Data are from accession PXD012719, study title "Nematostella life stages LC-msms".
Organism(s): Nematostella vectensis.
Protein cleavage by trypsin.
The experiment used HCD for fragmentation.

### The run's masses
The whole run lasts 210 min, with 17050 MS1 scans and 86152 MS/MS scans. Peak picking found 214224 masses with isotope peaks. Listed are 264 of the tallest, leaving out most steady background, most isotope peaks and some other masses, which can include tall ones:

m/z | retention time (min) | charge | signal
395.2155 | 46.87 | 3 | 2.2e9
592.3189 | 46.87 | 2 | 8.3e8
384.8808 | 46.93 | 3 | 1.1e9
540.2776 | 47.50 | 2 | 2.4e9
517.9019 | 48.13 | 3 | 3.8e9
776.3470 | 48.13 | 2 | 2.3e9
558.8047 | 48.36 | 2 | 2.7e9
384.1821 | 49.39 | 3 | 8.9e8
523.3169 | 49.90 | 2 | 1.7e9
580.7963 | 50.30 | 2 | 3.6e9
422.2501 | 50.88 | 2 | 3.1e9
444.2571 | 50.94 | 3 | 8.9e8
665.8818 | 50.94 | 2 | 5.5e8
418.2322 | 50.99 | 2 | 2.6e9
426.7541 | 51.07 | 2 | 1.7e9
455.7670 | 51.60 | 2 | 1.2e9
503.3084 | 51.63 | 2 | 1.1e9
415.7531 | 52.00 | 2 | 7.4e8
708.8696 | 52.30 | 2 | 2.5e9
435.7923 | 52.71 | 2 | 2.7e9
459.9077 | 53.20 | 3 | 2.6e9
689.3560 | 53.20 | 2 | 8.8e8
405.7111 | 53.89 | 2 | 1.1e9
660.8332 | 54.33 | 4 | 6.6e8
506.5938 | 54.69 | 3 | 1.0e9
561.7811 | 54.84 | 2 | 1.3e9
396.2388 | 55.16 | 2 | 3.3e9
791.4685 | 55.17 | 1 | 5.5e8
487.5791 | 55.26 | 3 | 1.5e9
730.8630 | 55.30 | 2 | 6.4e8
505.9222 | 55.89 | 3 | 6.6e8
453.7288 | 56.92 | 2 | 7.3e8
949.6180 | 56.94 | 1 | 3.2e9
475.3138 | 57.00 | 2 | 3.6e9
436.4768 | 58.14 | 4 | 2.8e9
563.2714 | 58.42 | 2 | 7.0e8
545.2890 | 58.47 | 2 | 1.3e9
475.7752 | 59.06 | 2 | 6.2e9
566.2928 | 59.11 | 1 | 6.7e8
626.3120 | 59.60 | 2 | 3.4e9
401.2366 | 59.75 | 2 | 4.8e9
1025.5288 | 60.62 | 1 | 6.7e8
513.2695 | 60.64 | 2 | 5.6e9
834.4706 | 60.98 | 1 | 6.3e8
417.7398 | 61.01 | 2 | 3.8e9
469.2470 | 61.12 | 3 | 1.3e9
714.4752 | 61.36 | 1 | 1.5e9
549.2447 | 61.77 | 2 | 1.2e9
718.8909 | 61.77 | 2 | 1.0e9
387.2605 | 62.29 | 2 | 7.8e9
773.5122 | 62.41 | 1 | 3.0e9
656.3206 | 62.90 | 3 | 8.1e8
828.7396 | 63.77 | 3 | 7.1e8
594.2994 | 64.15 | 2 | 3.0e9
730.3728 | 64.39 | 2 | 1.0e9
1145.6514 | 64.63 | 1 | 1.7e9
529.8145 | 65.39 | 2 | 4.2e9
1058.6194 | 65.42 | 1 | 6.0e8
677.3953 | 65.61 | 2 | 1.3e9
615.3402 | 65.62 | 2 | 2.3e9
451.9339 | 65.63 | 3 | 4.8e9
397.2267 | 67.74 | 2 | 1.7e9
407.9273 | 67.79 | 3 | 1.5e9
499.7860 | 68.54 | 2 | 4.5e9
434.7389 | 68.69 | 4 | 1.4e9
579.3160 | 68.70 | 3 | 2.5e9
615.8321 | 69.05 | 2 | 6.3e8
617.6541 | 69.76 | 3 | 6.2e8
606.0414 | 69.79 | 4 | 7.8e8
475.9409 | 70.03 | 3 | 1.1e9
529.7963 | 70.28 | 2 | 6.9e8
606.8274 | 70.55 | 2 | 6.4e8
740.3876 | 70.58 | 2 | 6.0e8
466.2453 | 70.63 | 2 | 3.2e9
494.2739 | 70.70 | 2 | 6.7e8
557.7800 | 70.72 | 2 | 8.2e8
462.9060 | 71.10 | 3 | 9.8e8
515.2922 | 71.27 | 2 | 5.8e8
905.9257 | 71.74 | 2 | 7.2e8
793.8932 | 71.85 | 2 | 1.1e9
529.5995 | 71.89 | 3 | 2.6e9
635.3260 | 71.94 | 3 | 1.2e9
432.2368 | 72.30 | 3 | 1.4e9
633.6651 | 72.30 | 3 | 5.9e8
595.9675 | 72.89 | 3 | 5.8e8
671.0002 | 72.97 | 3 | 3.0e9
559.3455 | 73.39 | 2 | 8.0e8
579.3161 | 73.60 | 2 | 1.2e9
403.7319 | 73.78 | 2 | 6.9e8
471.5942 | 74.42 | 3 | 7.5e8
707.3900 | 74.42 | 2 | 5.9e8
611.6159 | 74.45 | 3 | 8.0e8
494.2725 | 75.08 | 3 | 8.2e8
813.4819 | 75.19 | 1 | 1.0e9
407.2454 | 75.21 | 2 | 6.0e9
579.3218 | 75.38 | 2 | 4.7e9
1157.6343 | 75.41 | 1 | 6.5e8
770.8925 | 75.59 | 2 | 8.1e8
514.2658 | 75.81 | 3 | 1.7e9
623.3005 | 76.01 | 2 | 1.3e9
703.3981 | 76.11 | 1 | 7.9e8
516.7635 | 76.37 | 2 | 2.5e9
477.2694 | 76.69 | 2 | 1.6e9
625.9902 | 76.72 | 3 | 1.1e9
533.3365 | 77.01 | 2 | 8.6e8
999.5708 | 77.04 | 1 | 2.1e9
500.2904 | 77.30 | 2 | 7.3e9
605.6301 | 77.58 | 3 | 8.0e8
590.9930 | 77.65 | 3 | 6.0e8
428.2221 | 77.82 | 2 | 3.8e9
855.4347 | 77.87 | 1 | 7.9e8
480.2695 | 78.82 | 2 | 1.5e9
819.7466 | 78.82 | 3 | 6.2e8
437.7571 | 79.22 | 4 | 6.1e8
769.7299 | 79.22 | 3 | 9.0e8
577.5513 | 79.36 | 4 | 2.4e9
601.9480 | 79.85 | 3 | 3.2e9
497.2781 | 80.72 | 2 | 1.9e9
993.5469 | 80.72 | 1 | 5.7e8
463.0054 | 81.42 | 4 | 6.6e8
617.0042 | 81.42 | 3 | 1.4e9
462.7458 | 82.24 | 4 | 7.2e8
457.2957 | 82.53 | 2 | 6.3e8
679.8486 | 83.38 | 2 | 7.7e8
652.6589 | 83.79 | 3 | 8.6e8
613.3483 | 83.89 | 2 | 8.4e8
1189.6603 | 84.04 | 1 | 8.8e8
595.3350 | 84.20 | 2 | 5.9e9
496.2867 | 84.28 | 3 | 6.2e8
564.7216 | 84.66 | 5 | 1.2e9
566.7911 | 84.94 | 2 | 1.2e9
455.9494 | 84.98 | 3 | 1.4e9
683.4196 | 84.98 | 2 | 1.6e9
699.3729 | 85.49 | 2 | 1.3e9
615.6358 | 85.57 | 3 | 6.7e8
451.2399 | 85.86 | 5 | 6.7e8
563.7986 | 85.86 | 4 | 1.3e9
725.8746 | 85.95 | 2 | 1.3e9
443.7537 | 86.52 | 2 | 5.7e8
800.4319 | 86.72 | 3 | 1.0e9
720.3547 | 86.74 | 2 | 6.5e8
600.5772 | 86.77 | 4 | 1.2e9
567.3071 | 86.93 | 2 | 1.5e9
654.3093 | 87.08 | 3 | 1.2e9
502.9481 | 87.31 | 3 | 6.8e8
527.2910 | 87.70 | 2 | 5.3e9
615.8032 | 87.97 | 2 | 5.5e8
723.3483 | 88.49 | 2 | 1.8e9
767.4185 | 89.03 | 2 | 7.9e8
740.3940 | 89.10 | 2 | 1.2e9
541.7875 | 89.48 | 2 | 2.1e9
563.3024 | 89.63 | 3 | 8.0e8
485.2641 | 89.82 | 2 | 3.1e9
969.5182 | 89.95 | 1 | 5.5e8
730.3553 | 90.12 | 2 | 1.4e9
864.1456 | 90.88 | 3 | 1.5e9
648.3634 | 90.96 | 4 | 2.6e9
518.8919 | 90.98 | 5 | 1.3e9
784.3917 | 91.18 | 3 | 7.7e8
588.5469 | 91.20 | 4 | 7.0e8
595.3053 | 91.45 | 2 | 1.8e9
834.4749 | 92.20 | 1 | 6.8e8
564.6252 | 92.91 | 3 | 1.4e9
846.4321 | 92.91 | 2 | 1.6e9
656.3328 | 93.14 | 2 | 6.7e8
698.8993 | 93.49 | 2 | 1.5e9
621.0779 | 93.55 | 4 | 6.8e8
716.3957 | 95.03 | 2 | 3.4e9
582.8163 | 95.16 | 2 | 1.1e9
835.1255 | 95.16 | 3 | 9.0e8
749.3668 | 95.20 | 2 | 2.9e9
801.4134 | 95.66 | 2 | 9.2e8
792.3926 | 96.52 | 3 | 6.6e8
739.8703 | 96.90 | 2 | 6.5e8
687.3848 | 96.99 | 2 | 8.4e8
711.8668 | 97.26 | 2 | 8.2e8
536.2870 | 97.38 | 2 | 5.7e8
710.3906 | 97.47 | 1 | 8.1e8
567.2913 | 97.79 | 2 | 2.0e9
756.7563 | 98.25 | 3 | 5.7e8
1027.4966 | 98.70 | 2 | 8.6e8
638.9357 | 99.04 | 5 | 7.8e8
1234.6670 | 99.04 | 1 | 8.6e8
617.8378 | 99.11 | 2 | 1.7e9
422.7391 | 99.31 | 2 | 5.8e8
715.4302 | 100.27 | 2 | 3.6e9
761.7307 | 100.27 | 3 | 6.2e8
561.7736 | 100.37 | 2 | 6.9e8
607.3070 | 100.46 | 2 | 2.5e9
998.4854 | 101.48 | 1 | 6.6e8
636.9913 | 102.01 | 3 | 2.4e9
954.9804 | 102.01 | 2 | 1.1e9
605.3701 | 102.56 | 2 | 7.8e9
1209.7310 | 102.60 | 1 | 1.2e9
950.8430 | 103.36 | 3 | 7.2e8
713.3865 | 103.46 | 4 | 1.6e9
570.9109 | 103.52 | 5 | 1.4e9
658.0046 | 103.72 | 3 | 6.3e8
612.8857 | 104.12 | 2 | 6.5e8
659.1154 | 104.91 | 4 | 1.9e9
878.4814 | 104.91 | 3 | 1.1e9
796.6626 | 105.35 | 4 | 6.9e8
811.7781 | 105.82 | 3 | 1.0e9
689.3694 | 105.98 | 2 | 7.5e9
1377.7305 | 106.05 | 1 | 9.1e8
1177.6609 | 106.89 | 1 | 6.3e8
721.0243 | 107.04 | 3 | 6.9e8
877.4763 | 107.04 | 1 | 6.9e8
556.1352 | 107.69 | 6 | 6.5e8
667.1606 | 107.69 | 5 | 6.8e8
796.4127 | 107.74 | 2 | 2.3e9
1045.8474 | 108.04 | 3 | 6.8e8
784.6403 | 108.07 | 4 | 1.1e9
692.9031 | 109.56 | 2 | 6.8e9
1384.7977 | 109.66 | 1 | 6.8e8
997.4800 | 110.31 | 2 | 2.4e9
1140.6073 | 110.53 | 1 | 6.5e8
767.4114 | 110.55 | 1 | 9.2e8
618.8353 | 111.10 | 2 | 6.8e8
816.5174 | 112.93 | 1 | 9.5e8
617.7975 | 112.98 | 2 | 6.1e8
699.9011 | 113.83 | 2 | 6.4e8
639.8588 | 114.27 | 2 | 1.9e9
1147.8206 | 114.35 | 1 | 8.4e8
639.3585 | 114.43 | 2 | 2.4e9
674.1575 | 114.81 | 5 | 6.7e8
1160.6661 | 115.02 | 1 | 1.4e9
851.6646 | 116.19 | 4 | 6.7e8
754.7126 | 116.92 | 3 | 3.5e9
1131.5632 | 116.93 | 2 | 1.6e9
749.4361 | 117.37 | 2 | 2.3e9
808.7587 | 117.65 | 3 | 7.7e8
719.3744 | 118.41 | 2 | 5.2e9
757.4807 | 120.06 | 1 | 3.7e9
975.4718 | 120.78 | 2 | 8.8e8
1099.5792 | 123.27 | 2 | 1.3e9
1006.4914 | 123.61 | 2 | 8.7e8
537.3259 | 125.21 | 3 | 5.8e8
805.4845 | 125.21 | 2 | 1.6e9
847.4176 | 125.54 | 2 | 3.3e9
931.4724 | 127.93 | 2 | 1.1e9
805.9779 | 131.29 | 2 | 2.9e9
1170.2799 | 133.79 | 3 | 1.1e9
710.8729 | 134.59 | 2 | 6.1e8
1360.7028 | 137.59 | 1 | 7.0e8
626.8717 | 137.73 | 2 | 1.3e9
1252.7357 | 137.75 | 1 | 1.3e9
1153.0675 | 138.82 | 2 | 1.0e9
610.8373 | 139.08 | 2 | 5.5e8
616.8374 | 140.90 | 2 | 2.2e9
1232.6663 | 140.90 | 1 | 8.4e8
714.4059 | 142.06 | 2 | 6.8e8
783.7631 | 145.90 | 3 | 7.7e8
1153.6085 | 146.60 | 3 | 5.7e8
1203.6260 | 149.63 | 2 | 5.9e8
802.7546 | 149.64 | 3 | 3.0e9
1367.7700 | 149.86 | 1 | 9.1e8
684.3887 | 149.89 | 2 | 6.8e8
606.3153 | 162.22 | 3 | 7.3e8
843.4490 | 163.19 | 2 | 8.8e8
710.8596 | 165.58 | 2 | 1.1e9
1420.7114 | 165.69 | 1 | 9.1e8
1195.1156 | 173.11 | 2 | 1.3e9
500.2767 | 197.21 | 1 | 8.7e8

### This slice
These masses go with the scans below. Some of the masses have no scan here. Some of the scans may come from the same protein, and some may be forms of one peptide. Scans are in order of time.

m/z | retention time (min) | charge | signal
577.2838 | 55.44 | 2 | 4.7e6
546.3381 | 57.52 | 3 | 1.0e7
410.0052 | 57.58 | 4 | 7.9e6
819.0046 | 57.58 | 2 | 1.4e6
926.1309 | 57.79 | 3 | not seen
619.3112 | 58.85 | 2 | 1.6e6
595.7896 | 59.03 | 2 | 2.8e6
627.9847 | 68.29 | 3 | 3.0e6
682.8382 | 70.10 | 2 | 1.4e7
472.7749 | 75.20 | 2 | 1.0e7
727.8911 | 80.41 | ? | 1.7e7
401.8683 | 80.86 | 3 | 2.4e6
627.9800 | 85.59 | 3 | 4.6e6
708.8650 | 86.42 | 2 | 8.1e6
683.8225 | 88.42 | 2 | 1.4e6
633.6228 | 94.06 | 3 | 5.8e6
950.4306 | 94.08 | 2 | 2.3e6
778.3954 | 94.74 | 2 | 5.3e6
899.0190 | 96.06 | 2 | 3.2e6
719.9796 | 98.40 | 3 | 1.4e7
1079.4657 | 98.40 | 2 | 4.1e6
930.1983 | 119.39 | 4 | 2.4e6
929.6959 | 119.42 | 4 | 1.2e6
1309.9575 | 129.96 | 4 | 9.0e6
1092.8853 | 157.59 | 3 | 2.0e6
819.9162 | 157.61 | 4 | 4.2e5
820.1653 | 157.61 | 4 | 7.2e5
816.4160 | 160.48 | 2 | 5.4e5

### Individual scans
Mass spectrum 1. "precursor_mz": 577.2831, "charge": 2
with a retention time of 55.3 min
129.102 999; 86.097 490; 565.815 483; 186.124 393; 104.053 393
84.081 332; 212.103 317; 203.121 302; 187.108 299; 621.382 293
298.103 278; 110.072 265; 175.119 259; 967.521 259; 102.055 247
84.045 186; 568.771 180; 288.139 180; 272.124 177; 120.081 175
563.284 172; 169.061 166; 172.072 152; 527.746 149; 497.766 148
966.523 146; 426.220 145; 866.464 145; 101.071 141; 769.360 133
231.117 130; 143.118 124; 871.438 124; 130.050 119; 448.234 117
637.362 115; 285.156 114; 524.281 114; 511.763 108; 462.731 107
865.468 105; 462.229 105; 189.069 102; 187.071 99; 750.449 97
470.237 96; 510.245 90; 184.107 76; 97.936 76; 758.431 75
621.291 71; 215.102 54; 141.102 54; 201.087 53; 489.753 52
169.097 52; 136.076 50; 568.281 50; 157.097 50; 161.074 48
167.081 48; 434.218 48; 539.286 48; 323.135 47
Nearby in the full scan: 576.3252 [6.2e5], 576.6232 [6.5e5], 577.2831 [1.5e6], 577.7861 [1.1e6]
Leading candidate: DVGIDLDHNR
Assignment confidence: 98%
Runners-up: none in contention
From: Structural maintenance of chromosomes protein (NEMVEDRAFT_v1g106520, A7S6N1)
Explained peaks: 86.097 = imm L/I | 187.108 = a2 | 110.072 = imm H | 175.119 = y1 | 568.771 = precursor-NH3(2+) | 272.124 = b3 | 426.220 = y3 | 769.360 = y6 | 470.237 = y8(2+) | 215.102 = b2 | 568.281 = precursor-H2O(2+)

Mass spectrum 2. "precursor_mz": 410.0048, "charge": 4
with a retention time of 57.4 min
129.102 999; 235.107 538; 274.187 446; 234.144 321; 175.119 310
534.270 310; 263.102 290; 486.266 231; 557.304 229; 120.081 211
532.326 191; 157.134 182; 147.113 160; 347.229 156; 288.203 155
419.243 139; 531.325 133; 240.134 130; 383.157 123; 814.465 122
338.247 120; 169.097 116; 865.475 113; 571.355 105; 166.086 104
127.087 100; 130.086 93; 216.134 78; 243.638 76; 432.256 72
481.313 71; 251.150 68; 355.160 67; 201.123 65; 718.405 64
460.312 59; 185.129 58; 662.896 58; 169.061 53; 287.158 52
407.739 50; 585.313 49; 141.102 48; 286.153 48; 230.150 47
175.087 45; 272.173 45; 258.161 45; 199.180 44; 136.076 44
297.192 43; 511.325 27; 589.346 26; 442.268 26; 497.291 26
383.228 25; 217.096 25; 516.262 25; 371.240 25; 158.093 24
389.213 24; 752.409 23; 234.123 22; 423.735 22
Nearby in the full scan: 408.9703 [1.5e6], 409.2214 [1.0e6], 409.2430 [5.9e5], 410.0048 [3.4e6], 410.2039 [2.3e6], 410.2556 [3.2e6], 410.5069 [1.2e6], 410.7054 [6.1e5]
Leading candidate: AIKPALTKPAADLISK
Assignment confidence: 99%
Runners-up: none in contention
From: DNA replication licensing factor MCM3 (NEMVEDRAFT_v1g215383, A7SPE9)
Explained peaks: 129.102 = y1-H2O | 234.144 = y2 | 157.134 = a2 | 147.113 = y1 | 347.229 = y3 | 814.465 = y8 | 130.086 = y1-NH3 | 216.134 = y2-H2O | 481.313 = b5 | 460.312 = y4 | 185.129 = b2 | 662.896 = y13(2+) | 407.739 = y8(2+) | 589.346 = b12(2+) | 442.268 = y13(3+)

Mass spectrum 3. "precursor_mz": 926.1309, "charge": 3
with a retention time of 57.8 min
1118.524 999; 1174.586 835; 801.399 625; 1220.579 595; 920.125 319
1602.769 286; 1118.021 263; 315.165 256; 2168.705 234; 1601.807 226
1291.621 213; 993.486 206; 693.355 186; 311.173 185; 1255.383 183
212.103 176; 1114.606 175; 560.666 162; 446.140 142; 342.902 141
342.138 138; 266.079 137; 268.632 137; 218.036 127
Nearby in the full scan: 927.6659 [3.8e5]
Leading candidate: VSQLIHNSSAHPNVASC[Carbamidomethyl]TVSVHFQR selected as M+1
Assignment confidence: 90%
Runners-up: none in contention
From: Structural maintenance of chromosomes protein (NEMVEDRAFT_v1g106520, A7S6N1)
Explained peaks: 1118.524 = y20(2+) 13C | 1174.586 = b11 | 801.399 = y14(2+) | 1220.579 = y10 | 920.125 = precursor-NH3(3+) | 1118.021 = y20(2+) | 315.165 = b3 | 1601.807 = y14 | 1291.621 = y11 | 993.486 = b19-NH3(2+) | 693.355 = b13(2+) | 311.173 = internal PNV | 212.103 = internal PN

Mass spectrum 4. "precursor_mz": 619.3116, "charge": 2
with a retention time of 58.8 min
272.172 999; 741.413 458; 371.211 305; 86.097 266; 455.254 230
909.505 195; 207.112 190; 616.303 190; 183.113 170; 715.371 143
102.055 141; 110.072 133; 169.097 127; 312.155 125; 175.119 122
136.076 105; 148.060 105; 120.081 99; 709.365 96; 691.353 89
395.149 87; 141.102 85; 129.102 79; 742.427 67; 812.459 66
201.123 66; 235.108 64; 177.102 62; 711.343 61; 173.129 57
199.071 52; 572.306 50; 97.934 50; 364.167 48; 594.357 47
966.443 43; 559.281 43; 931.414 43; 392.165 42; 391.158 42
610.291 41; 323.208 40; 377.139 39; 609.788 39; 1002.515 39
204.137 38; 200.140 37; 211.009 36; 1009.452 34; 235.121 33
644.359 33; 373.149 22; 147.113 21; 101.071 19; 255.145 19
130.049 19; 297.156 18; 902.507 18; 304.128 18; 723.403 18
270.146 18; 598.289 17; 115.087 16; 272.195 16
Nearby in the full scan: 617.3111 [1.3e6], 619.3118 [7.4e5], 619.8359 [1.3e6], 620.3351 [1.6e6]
Leading candidate: SFSSIVGPNGSGK selected as M+1
Assignment confidence: 80%
Runners-up: none in contention
From: Structural maintenance of chromosomes protein (NEMVEDRAFT_v1g106520, A7S6N1), if the peptide is right
Explained peaks: 86.097 = imm L/I | 207.112 = a2 | 616.303 = y7 | 715.371 = y8 | 120.081 = imm F | 129.102 = y1-H2O | 235.108 = b2 | 559.281 = y6 | 391.158 = b4-H2O | 1002.515 = y11 | 204.137 = y2 | 147.113 = y1 | 304.128 = b3-H2O | 598.289 = y7-H2O

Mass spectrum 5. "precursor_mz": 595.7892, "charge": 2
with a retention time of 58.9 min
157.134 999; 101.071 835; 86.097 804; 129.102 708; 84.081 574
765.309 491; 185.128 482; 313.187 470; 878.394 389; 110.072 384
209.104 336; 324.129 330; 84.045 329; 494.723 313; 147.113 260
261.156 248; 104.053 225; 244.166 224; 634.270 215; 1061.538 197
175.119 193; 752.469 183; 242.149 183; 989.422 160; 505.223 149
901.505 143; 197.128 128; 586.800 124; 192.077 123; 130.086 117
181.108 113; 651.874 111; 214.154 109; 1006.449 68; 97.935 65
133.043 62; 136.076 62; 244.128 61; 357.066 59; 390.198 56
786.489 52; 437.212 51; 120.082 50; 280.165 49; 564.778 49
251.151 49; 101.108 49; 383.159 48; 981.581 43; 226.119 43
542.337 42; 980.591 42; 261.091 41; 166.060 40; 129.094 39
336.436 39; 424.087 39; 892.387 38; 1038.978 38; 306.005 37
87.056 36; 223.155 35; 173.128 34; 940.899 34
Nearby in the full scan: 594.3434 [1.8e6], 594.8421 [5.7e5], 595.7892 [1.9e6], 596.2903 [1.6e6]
Leading candidate: ALQIMEDENK
Assignment confidence: 99%
Runners-up: none in contention
From: DNA replication licensing factor MCM3 (NEMVEDRAFT_v1g215383, A7SPE9)
Explained peaks: 157.134 = a2 | 101.071 = imm Q | 86.097 = imm L/I | 129.102 = y1-H2O | 84.081 = imm K-NH3 | 765.309 = y6 | 185.128 = b2 | 313.187 = b3 | 878.394 = y7 | 84.045 = imm E-H2O | 494.723 = y8-H2O(2+) | 147.113 = y1 | 261.156 = y2 | 104.053 = imm M | 634.270 = y5 | 242.149 = internal LQ | 989.422 = y8-NH3 | 505.223 = y4 | 130.086 = y1-NH3 | 214.154 = internal LQ-CO | 1006.449 = y8 | 244.128 = y2-NH3 | 390.198 = y3 | 101.108 = imm K | 383.159 = y6(2+) | 261.091 = internal ME | 87.056 = imm N

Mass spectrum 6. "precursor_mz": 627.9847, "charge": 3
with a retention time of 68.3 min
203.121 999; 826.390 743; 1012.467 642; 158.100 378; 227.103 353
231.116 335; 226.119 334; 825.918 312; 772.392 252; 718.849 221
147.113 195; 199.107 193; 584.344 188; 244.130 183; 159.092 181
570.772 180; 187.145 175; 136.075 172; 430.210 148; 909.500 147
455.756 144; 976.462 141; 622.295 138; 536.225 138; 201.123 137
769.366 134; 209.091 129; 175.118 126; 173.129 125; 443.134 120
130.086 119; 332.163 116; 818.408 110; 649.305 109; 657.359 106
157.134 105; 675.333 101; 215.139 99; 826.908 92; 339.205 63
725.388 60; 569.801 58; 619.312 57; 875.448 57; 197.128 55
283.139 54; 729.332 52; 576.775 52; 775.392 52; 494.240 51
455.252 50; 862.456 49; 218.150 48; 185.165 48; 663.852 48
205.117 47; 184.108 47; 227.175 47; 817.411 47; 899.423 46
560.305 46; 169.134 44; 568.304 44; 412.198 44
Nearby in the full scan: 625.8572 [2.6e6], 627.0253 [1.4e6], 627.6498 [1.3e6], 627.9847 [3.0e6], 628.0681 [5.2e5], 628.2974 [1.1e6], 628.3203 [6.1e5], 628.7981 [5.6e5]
Leading candidate: MVTLSMLNEHHQELAK selected as M+1
Assignment confidence: 99%
Runners-up: none in contention
From: Phospholipase DDHD2 (NEMVEDRAFT_v1g117655, A7SGQ9)
Explained peaks: 203.121 = a2 | 231.116 = b2 | 825.918 = y14(2+) | 718.849 = y12(2+) | 147.113 = y1 | 201.123 = y2-NH3 | 130.086 = y1-NH3 | 332.163 = b3 | 675.333 = y11(2+) | 725.388 = y6 | 875.448 = y15(2+) | 775.392 = y13(2+) | 862.456 = y7 | 218.150 = y2 | 817.411 = y14-NH3(2+)

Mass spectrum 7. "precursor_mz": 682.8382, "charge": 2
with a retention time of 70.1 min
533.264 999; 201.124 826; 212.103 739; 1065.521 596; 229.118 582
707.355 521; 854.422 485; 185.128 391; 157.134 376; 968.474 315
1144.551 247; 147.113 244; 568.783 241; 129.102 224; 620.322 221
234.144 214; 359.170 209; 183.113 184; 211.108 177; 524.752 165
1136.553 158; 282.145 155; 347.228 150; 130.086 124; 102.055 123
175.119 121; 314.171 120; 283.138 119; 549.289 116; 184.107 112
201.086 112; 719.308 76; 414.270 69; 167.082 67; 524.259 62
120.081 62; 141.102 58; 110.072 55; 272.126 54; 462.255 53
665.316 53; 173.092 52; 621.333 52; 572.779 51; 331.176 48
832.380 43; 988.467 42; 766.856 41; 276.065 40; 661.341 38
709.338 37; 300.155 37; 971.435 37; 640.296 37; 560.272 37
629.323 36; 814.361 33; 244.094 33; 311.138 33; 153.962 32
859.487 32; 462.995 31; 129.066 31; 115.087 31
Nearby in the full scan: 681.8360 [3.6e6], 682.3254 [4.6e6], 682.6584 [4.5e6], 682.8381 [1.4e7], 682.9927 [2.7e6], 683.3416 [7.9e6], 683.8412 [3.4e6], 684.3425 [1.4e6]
Leading candidate: EVAPNFSASDISK
Assignment confidence: 99%
Runners-up: none in contention
From: DNA replication licensing factor MCM3 (NEMVEDRAFT_v1g215383, A7SPE9)
Explained peaks: 533.264 = y10(2+) | 201.124 = a2 | 212.103 = internal PN | 1065.521 = y10 | 229.118 = b2 | 707.355 = y7 | 854.422 = y8 | 968.474 = y9 | 147.113 = y1 | 568.783 = y11(2+) | 129.102 = y1-H2O | 620.322 = y6 | 234.144 = y2 | 359.170 = internal PNF | 211.108 = b2-H2O | 524.752 = y10-NH3(2+) | 1136.553 = y11 | 282.145 = b3-H2O | 347.228 = y3 | 130.086 = y1-NH3 | 102.055 = a1 | 283.138 = internal APN | 549.289 = y5 | 184.107 = internal PN-CO | 524.259 = y10-H2O(2+) | 120.081 = imm F | 462.255 = y4 | 300.155 = b3 | 560.272 = y11-NH3(2+)
Looks chimeric with: LAEAGADC[Carbamidomethyl]IGVNC[Carbamidomethyl]HYGPIK [z=3] - 185.128 = b2 | 314.171 = b3 | 414.270 = y4 | 988.467 = y8 | 1144.551 = y10

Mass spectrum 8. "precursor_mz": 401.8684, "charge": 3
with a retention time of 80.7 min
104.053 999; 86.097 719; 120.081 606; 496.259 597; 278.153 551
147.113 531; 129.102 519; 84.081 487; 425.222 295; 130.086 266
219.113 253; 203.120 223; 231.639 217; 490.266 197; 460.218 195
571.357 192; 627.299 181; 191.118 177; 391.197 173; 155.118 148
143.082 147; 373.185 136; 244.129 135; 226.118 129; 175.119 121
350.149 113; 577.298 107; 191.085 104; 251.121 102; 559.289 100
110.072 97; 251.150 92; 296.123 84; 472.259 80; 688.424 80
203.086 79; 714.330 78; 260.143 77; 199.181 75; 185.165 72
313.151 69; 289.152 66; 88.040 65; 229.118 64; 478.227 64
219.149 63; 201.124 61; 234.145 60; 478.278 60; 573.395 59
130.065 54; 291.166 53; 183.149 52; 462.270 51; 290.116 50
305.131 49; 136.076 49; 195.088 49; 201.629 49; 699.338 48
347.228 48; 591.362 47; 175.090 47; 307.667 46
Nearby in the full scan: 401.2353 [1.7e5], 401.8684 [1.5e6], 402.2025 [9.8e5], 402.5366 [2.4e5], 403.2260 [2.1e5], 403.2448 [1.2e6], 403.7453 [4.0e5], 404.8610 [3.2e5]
Leading candidate: DKFVSMAFMK
Assignment confidence: 99%
Runners-up: none in contention
From: DNA replication licensing factor MCM3 (NEMVEDRAFT_v1g215383, A7SPE9)
Explained peaks: 104.053 = imm M | 120.081 = imm F | 496.259 = y4 | 278.153 = y2 | 147.113 = y1 | 129.102 = y1-H2O | 84.081 = imm K-NH3 | 425.222 = y3 | 130.086 = y1-NH3 | 219.113 = internal AF | 490.266 = b4 | 627.299 = y5 | 191.118 = internal AF-CO | 391.197 = b3 | 373.185 = b3-H2O | 244.129 = b2 | 226.118 = b2-H2O | 577.298 = b5 | 559.289 = b5-H2O | 472.259 = b4-H2O | 203.086 = internal MA | 714.330 = y6 | 260.143 = y2-H2O | 289.152 = b5(2+) | 88.040 = a1 | 462.270 = a4 | 290.116 = internal SMA | 175.090 = internal MA-CO

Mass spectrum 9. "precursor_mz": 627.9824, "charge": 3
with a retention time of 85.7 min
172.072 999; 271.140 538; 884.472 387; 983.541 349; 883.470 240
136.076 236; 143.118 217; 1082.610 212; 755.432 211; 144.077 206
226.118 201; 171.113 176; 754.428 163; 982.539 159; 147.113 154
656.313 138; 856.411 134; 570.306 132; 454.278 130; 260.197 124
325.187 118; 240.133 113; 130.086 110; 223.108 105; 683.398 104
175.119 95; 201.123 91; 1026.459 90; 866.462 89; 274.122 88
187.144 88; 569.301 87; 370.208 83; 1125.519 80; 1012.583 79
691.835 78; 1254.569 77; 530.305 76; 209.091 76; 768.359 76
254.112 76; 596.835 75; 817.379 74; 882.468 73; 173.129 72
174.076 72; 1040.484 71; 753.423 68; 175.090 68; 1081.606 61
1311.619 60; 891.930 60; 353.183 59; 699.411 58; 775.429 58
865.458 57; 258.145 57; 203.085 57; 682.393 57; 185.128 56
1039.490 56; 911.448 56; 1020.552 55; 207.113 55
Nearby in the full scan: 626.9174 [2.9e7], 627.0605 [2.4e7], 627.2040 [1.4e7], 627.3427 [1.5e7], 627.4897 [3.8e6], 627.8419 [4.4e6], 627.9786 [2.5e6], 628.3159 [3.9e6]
Leading candidate: VASLEKEVEENAC[Carbamidomethyl]YLK
Assignment confidence: 99%
Runners-up: none in contention
From: Structural maintenance of chromosomes protein (NEMVEDRAFT_v1g106520, A7S6N1)
Explained peaks: 136.076 = imm Y | 143.118 = a2 | 171.113 = b2 | 147.113 = y1 | 856.411 = y14(2+) | 260.197 = y2 | 240.133 = b3-H2O | 130.086 = y1-NH3 | 1026.459 = y8 | 370.208 = b7-H2O(2+) | 1125.519 = y9 | 691.835 = y11(2+) | 1254.569 = y10 | 768.359 = y6 | 891.930 = y15(2+) | 258.145 = b3

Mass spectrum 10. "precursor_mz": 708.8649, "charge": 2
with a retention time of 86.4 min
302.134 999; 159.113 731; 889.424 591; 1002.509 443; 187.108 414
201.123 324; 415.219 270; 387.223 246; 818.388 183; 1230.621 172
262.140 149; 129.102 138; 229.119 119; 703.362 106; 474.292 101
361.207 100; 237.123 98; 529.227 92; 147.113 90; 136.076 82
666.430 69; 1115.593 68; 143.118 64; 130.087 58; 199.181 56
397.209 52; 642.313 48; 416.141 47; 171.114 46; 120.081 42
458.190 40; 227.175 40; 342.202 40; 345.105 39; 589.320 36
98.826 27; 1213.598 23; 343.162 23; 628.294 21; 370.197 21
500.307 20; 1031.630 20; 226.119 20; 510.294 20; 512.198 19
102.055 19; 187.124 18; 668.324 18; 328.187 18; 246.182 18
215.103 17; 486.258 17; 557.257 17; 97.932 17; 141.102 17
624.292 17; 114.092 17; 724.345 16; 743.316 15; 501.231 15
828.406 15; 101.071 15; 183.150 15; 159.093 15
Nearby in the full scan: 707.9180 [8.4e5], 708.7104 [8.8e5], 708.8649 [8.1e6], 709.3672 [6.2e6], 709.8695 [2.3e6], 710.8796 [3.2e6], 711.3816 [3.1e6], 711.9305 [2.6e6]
Leading candidate: SVDIIADNDLVDK
Assignment confidence: 99%
Runners-up: none in contention
From: DNA replication licensing factor MCM3 (NEMVEDRAFT_v1g215383, A7SPE9)
Explained peaks: 302.134 = b3 | 159.113 = a2 | 889.424 = y8 | 1002.509 = y9 | 187.108 = b2 | 201.123 = internal DI-CO | 415.219 = b4 | 387.223 = a4 | 818.388 = y7 | 1230.621 = y11 | 262.140 = y2 | 129.102 = y1-H2O | 229.119 = internal DI | 703.362 = y6 | 474.292 = y4 | 361.207 = y3 | 147.113 = y1 | 1115.593 = y10 | 130.087 = y1-NH3 | 199.181 = internal II-CO | 397.209 = b4-H2O | 416.141 = internal ADND | 458.190 = internal DNDL | 227.175 = internal II | 342.202 = internal DII | 345.105 = internal DND | 589.320 = y5 | 1213.598 = y11-NH3 | 343.162 = internal NDL | 510.294 = b5-H2O | 328.187 = internal VDI | 215.103 = internal VD | 828.406 = b8

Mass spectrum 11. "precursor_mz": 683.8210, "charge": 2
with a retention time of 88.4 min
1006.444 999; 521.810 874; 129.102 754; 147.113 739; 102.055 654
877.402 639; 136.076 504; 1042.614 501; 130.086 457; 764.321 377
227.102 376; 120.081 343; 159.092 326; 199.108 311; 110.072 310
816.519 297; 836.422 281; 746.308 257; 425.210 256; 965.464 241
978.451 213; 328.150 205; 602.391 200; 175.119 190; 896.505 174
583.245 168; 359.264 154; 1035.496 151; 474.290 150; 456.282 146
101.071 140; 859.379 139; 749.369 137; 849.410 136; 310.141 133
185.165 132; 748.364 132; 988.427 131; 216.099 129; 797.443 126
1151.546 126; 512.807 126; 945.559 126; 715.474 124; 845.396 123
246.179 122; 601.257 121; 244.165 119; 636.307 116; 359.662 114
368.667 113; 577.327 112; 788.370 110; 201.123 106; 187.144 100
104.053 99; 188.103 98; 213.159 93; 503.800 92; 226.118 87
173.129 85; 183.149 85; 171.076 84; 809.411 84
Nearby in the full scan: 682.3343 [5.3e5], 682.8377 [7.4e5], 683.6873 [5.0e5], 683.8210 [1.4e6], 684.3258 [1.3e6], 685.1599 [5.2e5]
Leading candidate: NTWESINEFAR
Assignment confidence: 90%
Runners-up: none in contention
From: Phospholipase DDHD2 (NEMVEDRAFT_v1g117655, A7SGQ9)
Explained peaks: 102.055 = imm E | 120.081 = imm F | 159.092 = imm W | 836.422 = y7 | 965.464 = y8 | 175.119 = y1 | 310.141 = y5-NH3(2+) | 216.099 = b2 | 1151.546 = y9 | 636.307 = y5 | 188.103 = a2
Looks chimeric with: EEARDYLEPETIKDLVK [z=3] - 147.113 = y1 | 246.179 = y2 | 359.264 = y3 | 474.290 = y4 | 601.257 = b5 | 715.474 = y6 | 764.321 = b6 | 816.519 = y7 | 877.402 = b7 | 945.559 = y8 | 1006.444 = b8 | 1042.614 = y9

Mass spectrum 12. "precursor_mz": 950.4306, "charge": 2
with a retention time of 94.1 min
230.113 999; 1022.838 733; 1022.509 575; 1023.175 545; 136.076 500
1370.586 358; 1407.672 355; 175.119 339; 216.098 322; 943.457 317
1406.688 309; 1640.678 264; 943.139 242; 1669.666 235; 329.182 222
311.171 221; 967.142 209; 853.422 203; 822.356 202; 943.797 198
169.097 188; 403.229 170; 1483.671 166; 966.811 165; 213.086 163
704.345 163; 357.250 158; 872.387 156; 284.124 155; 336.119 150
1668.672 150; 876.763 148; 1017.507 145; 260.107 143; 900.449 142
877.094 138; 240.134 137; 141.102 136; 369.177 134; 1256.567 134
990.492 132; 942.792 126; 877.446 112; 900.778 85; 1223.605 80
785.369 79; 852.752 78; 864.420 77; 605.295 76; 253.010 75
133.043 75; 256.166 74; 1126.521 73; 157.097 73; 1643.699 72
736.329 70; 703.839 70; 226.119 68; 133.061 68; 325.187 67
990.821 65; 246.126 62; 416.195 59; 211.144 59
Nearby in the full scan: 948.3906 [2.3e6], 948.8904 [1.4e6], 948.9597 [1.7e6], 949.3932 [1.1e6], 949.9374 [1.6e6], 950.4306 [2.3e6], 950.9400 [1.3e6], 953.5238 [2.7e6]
Leading candidate: GVVC[Carbamidomethyl]IDEFDKMSDIDR selected as M+1
Assignment confidence: 90%
Runners-up: none in contention
From: DNA replication licensing factor MCM3 (NEMVEDRAFT_v1g215383, A7SPE9)
Explained peaks: 1370.586 = y11 | 175.119 = y1 | 822.356 = y13(2+) | 403.229 = y3 | 1483.671 = y12 | 864.420 = y7 | 605.295 = y5 | 133.043 = imm C(cam) | 256.166 = b3 | 1126.521 = y9 | 157.097 = b2 | 1643.699 = y13 | 736.329 = y6 | 416.195 = b4

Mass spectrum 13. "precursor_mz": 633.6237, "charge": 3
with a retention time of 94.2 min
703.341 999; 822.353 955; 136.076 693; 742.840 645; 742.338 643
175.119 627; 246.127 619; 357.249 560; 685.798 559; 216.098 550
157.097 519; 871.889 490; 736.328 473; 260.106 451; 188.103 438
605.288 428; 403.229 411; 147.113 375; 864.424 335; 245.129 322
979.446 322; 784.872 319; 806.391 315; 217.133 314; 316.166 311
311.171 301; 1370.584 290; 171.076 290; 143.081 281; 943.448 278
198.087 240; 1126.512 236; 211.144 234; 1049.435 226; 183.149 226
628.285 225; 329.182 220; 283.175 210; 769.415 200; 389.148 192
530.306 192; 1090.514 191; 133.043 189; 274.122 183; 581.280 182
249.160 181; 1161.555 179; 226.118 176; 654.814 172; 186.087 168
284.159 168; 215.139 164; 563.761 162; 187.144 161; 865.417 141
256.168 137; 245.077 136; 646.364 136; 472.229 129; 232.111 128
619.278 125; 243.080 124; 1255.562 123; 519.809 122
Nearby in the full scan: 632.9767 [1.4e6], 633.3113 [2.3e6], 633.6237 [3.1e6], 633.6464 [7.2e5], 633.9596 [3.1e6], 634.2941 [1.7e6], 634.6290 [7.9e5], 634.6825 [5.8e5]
Leading candidate: GVVC[Carbamidomethyl]IDEFDKMSDIDR
Assignment confidence: 99%
Runners-up: none in contention
From: DNA replication licensing factor MCM3 (NEMVEDRAFT_v1g215383, A7SPE9)
Explained peaks: 822.353 = y13(2+) | 742.840 = y12(2+) 13C | 742.338 = y12(2+) | 175.119 = y1 | 685.798 = y11(2+) | 157.097 = b2 | 871.889 = y14(2+) | 736.328 = y6 | 605.288 = y5 | 403.229 = y3 | 864.424 = y7 | 979.446 = y8 | 1370.584 = y11 | 1126.512 = y9 | 628.285 = y10(2+) | 389.148 = internal C[Carbamidomethyl]ID | 133.043 = imm C(cam) | 563.761 = y9(2+) | 256.168 = b3 | 619.278 = y10-H2O(2+) | 1255.562 = y10
Looks chimeric with: NTLYPFAFHC[Carbamidomethyl]TGMPIK [z=3] - 147.113 = y1 | 216.098 = b2 | 329.182 = b3 | 357.249 = y3 | 806.391 = y7 | 943.448 = y8 | 1090.514 = y9 | 1161.555 = y10

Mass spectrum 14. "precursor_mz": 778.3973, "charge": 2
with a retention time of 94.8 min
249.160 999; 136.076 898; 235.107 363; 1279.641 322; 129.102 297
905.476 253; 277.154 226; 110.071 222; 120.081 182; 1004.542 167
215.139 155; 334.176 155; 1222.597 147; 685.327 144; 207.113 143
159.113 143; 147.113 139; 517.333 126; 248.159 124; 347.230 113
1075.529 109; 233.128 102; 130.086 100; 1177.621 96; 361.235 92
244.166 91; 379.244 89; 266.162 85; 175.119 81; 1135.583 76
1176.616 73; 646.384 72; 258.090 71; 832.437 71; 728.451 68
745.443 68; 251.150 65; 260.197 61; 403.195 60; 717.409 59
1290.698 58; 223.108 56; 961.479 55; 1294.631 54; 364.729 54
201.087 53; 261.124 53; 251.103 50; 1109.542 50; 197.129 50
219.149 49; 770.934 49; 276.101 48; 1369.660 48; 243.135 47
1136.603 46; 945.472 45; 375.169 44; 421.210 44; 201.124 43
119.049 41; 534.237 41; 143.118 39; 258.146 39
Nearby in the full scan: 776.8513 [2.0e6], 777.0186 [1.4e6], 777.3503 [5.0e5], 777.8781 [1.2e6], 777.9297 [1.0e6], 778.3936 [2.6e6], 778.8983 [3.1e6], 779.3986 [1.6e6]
Leading candidate: YIGSMVC[Carbamidomethyl]VEGIVTK
Assignment confidence: 99%
Runners-up: none in contention
From: DNA replication licensing factor MCM3 (NEMVEDRAFT_v1g215383, A7SPE9)
Explained peaks: 249.160 = a2 | 136.076 = imm Y | 1279.641 = y12 | 129.102 = y1-H2O | 905.476 = y8 | 277.154 = b2 | 1004.542 = y9 | 334.176 = b3 | 147.113 = y1 | 517.333 = y5 | 248.159 = y2 | 347.230 = y3 | 130.086 = y1-NH3 | 1135.583 = y10 | 646.384 = y6 | 258.090 = internal GSM-H2O | 745.443 = y7 | 403.195 = b4-H2O | 276.101 = internal GSM | 375.169 = internal GSMV | 421.210 = b4 | 201.124 = internal VT | 534.237 = b5-H2O | 258.146 = internal IGS

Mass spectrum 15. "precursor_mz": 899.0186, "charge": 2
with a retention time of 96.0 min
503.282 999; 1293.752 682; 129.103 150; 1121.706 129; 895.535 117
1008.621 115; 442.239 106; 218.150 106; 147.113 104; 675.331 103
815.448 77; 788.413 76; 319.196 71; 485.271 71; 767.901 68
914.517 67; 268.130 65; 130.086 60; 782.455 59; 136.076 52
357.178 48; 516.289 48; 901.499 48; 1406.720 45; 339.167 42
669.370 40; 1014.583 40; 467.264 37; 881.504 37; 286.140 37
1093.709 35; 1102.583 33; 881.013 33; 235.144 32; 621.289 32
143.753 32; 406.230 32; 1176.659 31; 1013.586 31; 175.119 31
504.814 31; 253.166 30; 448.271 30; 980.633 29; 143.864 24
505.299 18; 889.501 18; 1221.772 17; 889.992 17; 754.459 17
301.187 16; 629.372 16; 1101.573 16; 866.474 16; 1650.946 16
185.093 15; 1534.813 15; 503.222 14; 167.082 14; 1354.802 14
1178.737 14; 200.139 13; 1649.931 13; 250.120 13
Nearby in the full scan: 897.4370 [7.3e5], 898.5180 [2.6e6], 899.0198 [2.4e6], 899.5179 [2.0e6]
Leading candidate: LRGDINILLIGDPSTAK selected as M+1
Assignment confidence: 99%
Runners-up: none in contention
From: DNA replication licensing factor MCM3 (NEMVEDRAFT_v1g215383, A7SPE9)
Explained peaks: 503.282 = y5 | 1293.752 = b12 | 129.103 = y1-H2O | 1121.706 = b10 | 895.535 = b8 | 1008.621 = b9 | 442.239 = b4 | 218.150 = y2 | 147.113 = y1 | 675.331 = y7 | 788.413 = y8 | 319.196 = y3 | 485.271 = y5-H2O | 130.086 = y1-NH3 | 782.455 = b7 | 357.178 = internal PSTA | 901.499 = y9 | 669.370 = b6 | 1014.583 = y10 | 286.140 = internal GDI | 1093.709 = a10 | 406.230 = y4 | 504.814 = b9(2+) | 253.166 = b2-NH3 | 448.271 = b8(2+) | 754.459 = a7 | 301.187 = y3-H2O | 1650.946 = b16 13C | 185.093 = internal PS | 167.082 = internal PS-H2O | 1354.802 = y13 | 1178.737 = b11 | 200.139 = y2-H2O | 1649.931 = b16

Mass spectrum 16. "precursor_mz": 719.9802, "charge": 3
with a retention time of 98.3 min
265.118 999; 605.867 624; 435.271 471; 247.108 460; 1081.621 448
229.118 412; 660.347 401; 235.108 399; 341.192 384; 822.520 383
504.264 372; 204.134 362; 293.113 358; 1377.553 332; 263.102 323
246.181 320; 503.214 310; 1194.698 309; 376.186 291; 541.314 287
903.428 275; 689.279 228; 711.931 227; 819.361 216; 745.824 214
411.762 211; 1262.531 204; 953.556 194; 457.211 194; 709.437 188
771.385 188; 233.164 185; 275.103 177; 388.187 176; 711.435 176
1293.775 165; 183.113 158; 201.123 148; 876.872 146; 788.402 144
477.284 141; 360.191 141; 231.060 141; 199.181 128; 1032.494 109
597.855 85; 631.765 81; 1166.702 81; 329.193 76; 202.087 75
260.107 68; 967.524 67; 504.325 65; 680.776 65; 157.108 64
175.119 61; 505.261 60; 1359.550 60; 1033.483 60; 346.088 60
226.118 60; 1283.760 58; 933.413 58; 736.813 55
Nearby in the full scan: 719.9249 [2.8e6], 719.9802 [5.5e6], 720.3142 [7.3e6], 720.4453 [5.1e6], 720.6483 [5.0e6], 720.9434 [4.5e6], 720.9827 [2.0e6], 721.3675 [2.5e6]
Leading candidate: EYLDFLDDDEDQGVYHGK
Assignment confidence: 99%
Runners-up: none in contention
From: DNA replication licensing factor MCM3 (NEMVEDRAFT_v1g215383, A7SPE9)
Explained peaks: 265.118 = a2 | 229.118 = internal LD | 660.347 = y6 | 235.108 = internal DF-CO | 341.192 = y3 | 504.264 = y4 | 204.134 = y2 | 293.113 = b2 | 1377.553 = y12 | 263.102 = internal DF | 503.214 = b4-H2O | 376.186 = internal LDF | 903.428 = y8 | 689.279 = y12(2+) | 819.361 = y14(2+) | 745.824 = y13(2+) | 1262.531 = y11 | 771.385 = y7-NH3 | 275.103 = b2-H2O | 388.187 = b3-H2O | 201.123 = internal LD-CO | 876.872 = y15(2+) | 788.402 = y7 | 231.060 = internal DD | 631.765 = y11(2+) | 680.776 = y12-NH3(2+) | 1359.550 = y12-H2O | 346.088 = internal DDD | 933.413 = y16(2+) | 736.813 = y13-H2O(2+)

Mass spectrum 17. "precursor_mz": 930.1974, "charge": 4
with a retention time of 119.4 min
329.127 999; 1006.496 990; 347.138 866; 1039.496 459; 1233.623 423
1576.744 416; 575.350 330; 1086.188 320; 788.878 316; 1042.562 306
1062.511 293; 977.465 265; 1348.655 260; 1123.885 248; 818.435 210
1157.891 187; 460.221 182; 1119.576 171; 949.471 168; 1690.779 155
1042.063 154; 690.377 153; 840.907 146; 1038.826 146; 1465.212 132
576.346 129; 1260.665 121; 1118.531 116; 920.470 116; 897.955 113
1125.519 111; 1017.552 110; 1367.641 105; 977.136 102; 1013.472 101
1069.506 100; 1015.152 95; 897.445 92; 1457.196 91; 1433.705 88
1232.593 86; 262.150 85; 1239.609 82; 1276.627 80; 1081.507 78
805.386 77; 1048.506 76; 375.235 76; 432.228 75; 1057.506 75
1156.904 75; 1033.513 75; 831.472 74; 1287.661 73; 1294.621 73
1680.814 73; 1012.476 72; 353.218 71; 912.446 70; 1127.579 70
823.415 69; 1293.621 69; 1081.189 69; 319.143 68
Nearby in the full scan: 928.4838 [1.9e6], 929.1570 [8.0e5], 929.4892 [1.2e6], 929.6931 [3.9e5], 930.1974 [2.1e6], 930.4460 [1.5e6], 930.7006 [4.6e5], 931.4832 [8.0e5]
Leading candidate: C[Carbamidomethyl]SVLAAANPVFGRYDEFKNPMDNIGMQDSLLSR selected as M+2
Assignment confidence: 90%
Runners-up: C[Carbamidomethyl]SVLAAAN[Deamidated]PVFGRYDEFKNPMDNIGMQDSLLSR selected as M+1 (5%)
A deamidated peptide is hard to tell from a heavier isotope of the unmodified one.
From: DNA replication licensing factor MCM3 (NEMVEDRAFT_v1g215383, A7SPE9)
Explained peaks (best match): 329.127 = b3-H2O | 1006.496 = y9 | 347.138 = b3 | 1039.496 = y18-NH3(2+) | 1233.623 = y11 | 1576.744 = y14 | 575.350 = y5 | 1086.188 = y29(3+) | 788.878 = y14(2+) | 1062.511 = y28(3+) | 977.465 = y25(3+) 13C | 1348.655 = y12 | 1123.885 = y30(3+) | 818.435 = y7 | 460.221 = b4 | 1119.576 = y10 | 949.471 = y8 | 1690.779 = y15 | 690.377 = y6 | 1038.826 = y27(3+) | 1465.212 = y25(2+) | 977.136 = y25(3+) | 1015.152 = y26(3+) | 262.150 = y2 | 375.235 = y3 | 432.228 = a4 | 1156.904 = y31(3+) | 1293.621 = y22(2+) | 319.143 = a3

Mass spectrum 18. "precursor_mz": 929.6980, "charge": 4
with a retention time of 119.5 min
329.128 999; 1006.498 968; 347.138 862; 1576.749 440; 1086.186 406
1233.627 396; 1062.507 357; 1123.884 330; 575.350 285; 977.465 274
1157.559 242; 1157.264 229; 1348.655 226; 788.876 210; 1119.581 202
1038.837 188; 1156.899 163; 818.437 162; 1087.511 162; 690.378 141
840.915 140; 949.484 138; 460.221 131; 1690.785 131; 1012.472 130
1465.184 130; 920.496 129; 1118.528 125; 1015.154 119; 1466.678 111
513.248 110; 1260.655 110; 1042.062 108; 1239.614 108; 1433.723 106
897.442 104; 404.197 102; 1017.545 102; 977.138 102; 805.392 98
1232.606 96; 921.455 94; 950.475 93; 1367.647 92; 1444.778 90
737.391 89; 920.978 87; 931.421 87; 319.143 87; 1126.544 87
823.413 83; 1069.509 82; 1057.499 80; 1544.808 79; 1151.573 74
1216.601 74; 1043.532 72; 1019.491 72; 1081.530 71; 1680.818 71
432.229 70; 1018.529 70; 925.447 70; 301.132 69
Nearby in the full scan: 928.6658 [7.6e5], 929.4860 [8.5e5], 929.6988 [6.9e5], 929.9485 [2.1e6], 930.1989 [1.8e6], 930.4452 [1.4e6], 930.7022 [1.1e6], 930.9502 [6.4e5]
Leading candidate: C[Carbamidomethyl]SVLAAANPVFGRYDEFKNPMDNIGMQDSLLSR
Assignment confidence: 99%
Runners-up: none in contention
From: DNA replication licensing factor MCM3 (NEMVEDRAFT_v1g215383, A7SPE9)
Explained peaks: 329.128 = b3-H2O | 1006.498 = y9 | 347.138 = b3 | 1576.749 = y14 | 1086.186 = y29(3+) | 1233.627 = y11 | 1062.507 = y28(3+) | 1123.884 = y30(3+) | 575.350 = y5 | 977.465 = y25(3+) 13C | 1348.655 = y12 | 788.876 = y14(2+) | 1119.581 = y10 | 1038.837 = y27(3+) | 1156.899 = y31(3+) | 818.437 = y7 | 690.378 = y6 | 949.484 = y8 | 460.221 = b4 | 1690.785 = y15 | 1465.184 = y25(2+) | 1015.154 = y26(3+) | 513.248 = b5-H2O | 977.138 = y25(3+) | 319.143 = a3 | 1216.601 = y11-NH3 | 432.229 = a4 | 925.447 = precursor-NH3(4+)

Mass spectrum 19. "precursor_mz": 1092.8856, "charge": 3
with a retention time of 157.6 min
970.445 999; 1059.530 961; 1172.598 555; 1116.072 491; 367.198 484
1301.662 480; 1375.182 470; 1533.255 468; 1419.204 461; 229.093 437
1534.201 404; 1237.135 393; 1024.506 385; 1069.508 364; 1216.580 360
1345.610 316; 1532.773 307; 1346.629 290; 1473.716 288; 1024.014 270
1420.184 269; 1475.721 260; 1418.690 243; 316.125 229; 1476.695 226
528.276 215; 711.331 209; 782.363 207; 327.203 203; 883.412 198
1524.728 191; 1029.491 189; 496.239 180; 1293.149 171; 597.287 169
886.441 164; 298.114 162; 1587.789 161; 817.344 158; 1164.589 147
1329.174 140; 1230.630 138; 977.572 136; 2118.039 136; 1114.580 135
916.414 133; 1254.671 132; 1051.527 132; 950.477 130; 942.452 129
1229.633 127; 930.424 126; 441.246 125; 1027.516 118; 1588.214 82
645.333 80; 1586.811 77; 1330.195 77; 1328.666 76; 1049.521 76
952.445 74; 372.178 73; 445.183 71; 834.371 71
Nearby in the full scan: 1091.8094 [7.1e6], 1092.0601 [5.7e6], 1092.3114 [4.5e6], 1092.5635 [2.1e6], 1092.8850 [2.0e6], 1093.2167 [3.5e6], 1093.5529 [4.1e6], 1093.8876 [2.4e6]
Leading candidate: LVNNSFEELIAFQNALKEFVSTANTEYGK
Assignment confidence: 99%
Runners-up: none in contention
From: DNA replication licensing factor MCM3 (NEMVEDRAFT_v1g215383, A7SPE9)
Explained peaks: 970.445 = y9 | 1059.530 = y19(2+) | 1172.598 = y21(2+) | 1116.072 = y20(2+) | 367.198 = y3 | 1301.662 = y23(2+) | 1375.182 = y24(2+) | 229.093 = internal NN | 1237.135 = y22(2+) | 1069.508 = y10 | 1216.580 = y11 | 1345.610 = y12 | 1473.716 = y13 | 1024.014 = y18(2+) | 1475.721 = y26(2+) | 1418.690 = y25(2+) | 316.125 = internal NNS | 528.276 = b5 | 711.331 = y6 | 782.363 = y7 | 327.203 = b3 | 883.412 = y8 | 1029.491 = b9-NH3 | 496.239 = y4 | 1293.149 = y23-NH3(2+) | 597.287 = y5 | 886.441 = y16(2+) | 298.114 = internal NNS-H2O | 1230.630 = b11 | 2118.039 = y19 | 916.414 = b8-NH3 | 950.477 = y17(2+) | 441.246 = b4 | 1586.811 = y14 | 952.445 = y9-H2O | 372.178 = internal EEL

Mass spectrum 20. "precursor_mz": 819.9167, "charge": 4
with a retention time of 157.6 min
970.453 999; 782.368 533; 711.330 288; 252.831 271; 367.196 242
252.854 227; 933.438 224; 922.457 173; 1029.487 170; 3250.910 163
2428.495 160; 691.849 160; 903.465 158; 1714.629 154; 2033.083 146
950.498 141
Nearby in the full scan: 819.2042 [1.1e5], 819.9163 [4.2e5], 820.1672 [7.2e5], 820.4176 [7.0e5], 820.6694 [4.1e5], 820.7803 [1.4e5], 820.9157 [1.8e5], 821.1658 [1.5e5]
Same neutral mass as scan 19, at another charge and at about the same time. Shared peaks include that scan's y3, y6, y7 and y9.
Leading candidate: LVNNSFEELIAFQNALKEFVSTANTEYGK
Assignment confidence: 60%
Runners-up: none in contention
From: DNA replication licensing factor MCM3 (NEMVEDRAFT_v1g215383, A7SPE9), if the peptide is right
Explained peaks: 970.453 = y9 | 782.368 = y7 | 711.330 = y6 | 367.196 = y3 | 933.438 = b8 | 1029.487 = b9-NH3

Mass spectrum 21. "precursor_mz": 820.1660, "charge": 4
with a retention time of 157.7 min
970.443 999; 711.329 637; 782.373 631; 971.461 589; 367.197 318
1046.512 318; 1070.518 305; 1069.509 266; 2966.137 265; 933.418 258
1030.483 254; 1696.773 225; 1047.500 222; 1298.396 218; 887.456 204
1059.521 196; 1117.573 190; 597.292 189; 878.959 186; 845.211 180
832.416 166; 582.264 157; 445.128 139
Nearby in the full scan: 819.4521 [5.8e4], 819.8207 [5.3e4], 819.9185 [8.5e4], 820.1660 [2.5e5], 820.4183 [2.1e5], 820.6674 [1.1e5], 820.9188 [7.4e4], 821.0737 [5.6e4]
Leading candidate: LVNNSFEELIAFQNALKEFVSTANTEYGK selected as M+1
Assignment confidence: 90%
Runners-up: none in contention
From: DNA replication licensing factor MCM3 (NEMVEDRAFT_v1g215383, A7SPE9)
Explained peaks: 970.443 = y9 | 711.329 = y6 | 782.373 = y7 | 367.197 = y3 | 1046.512 = b9 | 1070.518 = y10 13C | 1069.509 = y10 | 933.418 = b8 | 1059.521 = y19(2+) | 597.292 = y5

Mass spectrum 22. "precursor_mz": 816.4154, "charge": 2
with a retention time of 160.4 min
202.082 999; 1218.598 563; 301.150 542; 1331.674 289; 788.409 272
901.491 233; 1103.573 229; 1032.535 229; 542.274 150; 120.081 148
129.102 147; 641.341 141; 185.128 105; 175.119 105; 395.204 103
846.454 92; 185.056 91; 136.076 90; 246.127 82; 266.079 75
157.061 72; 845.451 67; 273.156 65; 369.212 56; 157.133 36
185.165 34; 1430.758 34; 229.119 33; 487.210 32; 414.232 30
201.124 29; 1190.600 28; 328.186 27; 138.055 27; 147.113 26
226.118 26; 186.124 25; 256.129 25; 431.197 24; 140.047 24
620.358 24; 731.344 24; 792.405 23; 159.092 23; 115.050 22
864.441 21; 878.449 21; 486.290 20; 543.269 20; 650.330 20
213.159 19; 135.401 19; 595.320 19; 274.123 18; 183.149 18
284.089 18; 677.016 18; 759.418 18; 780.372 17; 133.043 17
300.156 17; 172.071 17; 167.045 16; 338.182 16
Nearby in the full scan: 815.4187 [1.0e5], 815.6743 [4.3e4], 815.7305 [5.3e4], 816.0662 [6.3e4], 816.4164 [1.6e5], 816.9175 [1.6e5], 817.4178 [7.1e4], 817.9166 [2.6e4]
Leading candidate: SNVIDAMLFVFGYR
Assignment confidence: 99%
Runners-up: none in contention
From: Structural maintenance of chromosomes protein (NEMVEDRAFT_v1g106520, A7S6N1)
Explained peaks: 202.082 = b2 | 1218.598 = y10 | 301.150 = b3 | 1331.674 = y11 | 788.409 = y6 | 901.491 = y7 | 1103.573 = y9 | 1032.535 = y8 | 542.274 = y4 | 120.081 = imm F | 641.341 = y5 | 175.119 = y1 | 395.204 = y3 | 185.056 = b2-NH3 | 136.076 = imm Y | 273.156 = a3 | 185.165 = internal VI-CO | 1430.758 = y12 | 229.119 = internal ID | 414.232 = b4 | 201.124 = internal ID-CO | 328.186 = internal VID | 431.197 = internal IDAM | 731.344 = b7 | 213.159 = internal VI | 300.156 = internal IDA | 338.182 = y2

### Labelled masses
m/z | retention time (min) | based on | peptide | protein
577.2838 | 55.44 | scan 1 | DVGIDLDHNR | Structural maintenance of chromosomes protein (A7S6N1)
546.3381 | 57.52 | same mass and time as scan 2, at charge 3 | AIKPALTKPAADLISK | DNA replication licensing factor MCM3 (A7SPE9)
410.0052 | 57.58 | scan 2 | AIKPALTKPAADLISK | DNA replication licensing factor MCM3 (A7SPE9)
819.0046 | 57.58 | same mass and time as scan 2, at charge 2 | AIKPALTKPAADLISK | DNA replication licensing factor MCM3 (A7SPE9)
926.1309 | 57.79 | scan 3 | VSQLIHNSSAHPNVASC[Carbamidomethyl]TVSVHFQR selected as M+1 | Structural maintenance of chromosomes protein (A7S6N1)
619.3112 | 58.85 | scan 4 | SFSSIVGPNGSGK selected as M+1 (uncertain) | Structural maintenance of chromosomes protein (A7S6N1), if the peptide is right
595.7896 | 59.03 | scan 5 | ALQIMEDENK | DNA replication licensing factor MCM3 (A7SPE9)
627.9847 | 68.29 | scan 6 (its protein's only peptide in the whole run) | MVTLSMLNEHHQELAK selected as M+1 | Phospholipase DDHD2 (A7SGQ9) (rests on one peptide)
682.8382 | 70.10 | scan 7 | EVAPNFSASDISK | DNA replication licensing factor MCM3 (A7SPE9)
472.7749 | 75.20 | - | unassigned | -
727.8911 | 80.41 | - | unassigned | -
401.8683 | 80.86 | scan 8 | DKFVSMAFMK | DNA replication licensing factor MCM3 (A7SPE9)
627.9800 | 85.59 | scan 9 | VASLEKEVEENAC[Carbamidomethyl]YLK | Structural maintenance of chromosomes protein (A7S6N1)
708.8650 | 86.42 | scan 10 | SVDIIADNDLVDK | DNA replication licensing factor MCM3 (A7SPE9)
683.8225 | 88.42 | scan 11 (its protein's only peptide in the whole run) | NTWESINEFAR | Phospholipase DDHD2 (A7SGQ9) (rests on one peptide)
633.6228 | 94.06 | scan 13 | GVVC[Carbamidomethyl]IDEFDKMSDIDR | DNA replication licensing factor MCM3 (A7SPE9)
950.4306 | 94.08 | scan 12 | GVVC[Carbamidomethyl]IDEFDKMSDIDR selected as M+1 | DNA replication licensing factor MCM3 (A7SPE9)
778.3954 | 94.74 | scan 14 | YIGSMVC[Carbamidomethyl]VEGIVTK | DNA replication licensing factor MCM3 (A7SPE9)
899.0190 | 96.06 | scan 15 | LRGDINILLIGDPSTAK selected as M+1 | DNA replication licensing factor MCM3 (A7SPE9)
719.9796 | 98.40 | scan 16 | EYLDFLDDDEDQGVYHGK | DNA replication licensing factor MCM3 (A7SPE9)
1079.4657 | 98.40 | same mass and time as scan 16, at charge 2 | EYLDFLDDDEDQGVYHGK | DNA replication licensing factor MCM3 (A7SPE9)
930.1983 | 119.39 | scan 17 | C[Carbamidomethyl]SVLAAANPVFGRYDEFKNPMDNIGMQDSLLSR selected as M+2 | DNA replication licensing factor MCM3 (A7SPE9)
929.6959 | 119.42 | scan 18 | C[Carbamidomethyl]SVLAAANPVFGRYDEFKNPMDNIGMQDSLLSR | DNA replication licensing factor MCM3 (A7SPE9)
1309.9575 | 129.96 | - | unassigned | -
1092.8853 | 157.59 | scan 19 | LVNNSFEELIAFQNALKEFVSTANTEYGK | DNA replication licensing factor MCM3 (A7SPE9)
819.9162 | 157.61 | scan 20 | LVNNSFEELIAFQNALKEFVSTANTEYGK (uncertain) | DNA replication licensing factor MCM3 (A7SPE9), if the peptide is right
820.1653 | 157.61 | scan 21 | LVNNSFEELIAFQNALKEFVSTANTEYGK selected as M+1 | DNA replication licensing factor MCM3 (A7SPE9)
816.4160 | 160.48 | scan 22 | SNVIDAMLFVFGYR | Structural maintenance of chromosomes protein (A7S6N1)

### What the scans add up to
- Scans 1, 3, 9 and 22: 4 peptides of Structural maintenance of chromosomes protein (NEMVEDRAFT_v1g106520, A7S6N1). These scans cover residues 52-65, 74-98, 147-156 and 874-889 of its 1221 residues. Scan 4 may belong here too.
- Scans 2, 5, 7, 8, 10, 12, 13, 14, 15, 16, 17, 18, 19 and 21: 11 peptides of DNA replication licensing factor MCM3 (NEMVEDRAFT_v1g215383, A7SPE9). These scans cover residues 15-32, 62-90, 117-130, 213-225, 268-280, 331-347, 400-415, 442-474, 556-565, 573-588 and 765-774 of its 785 residues. Scan 20 may belong here too.
- Scans 6 and 11: 2 peptides of Phospholipase DDHD2 (NEMVEDRAFT_v1g117655, A7SGQ9). These scans cover residues 218-233 and 608-618 of its 712 residues.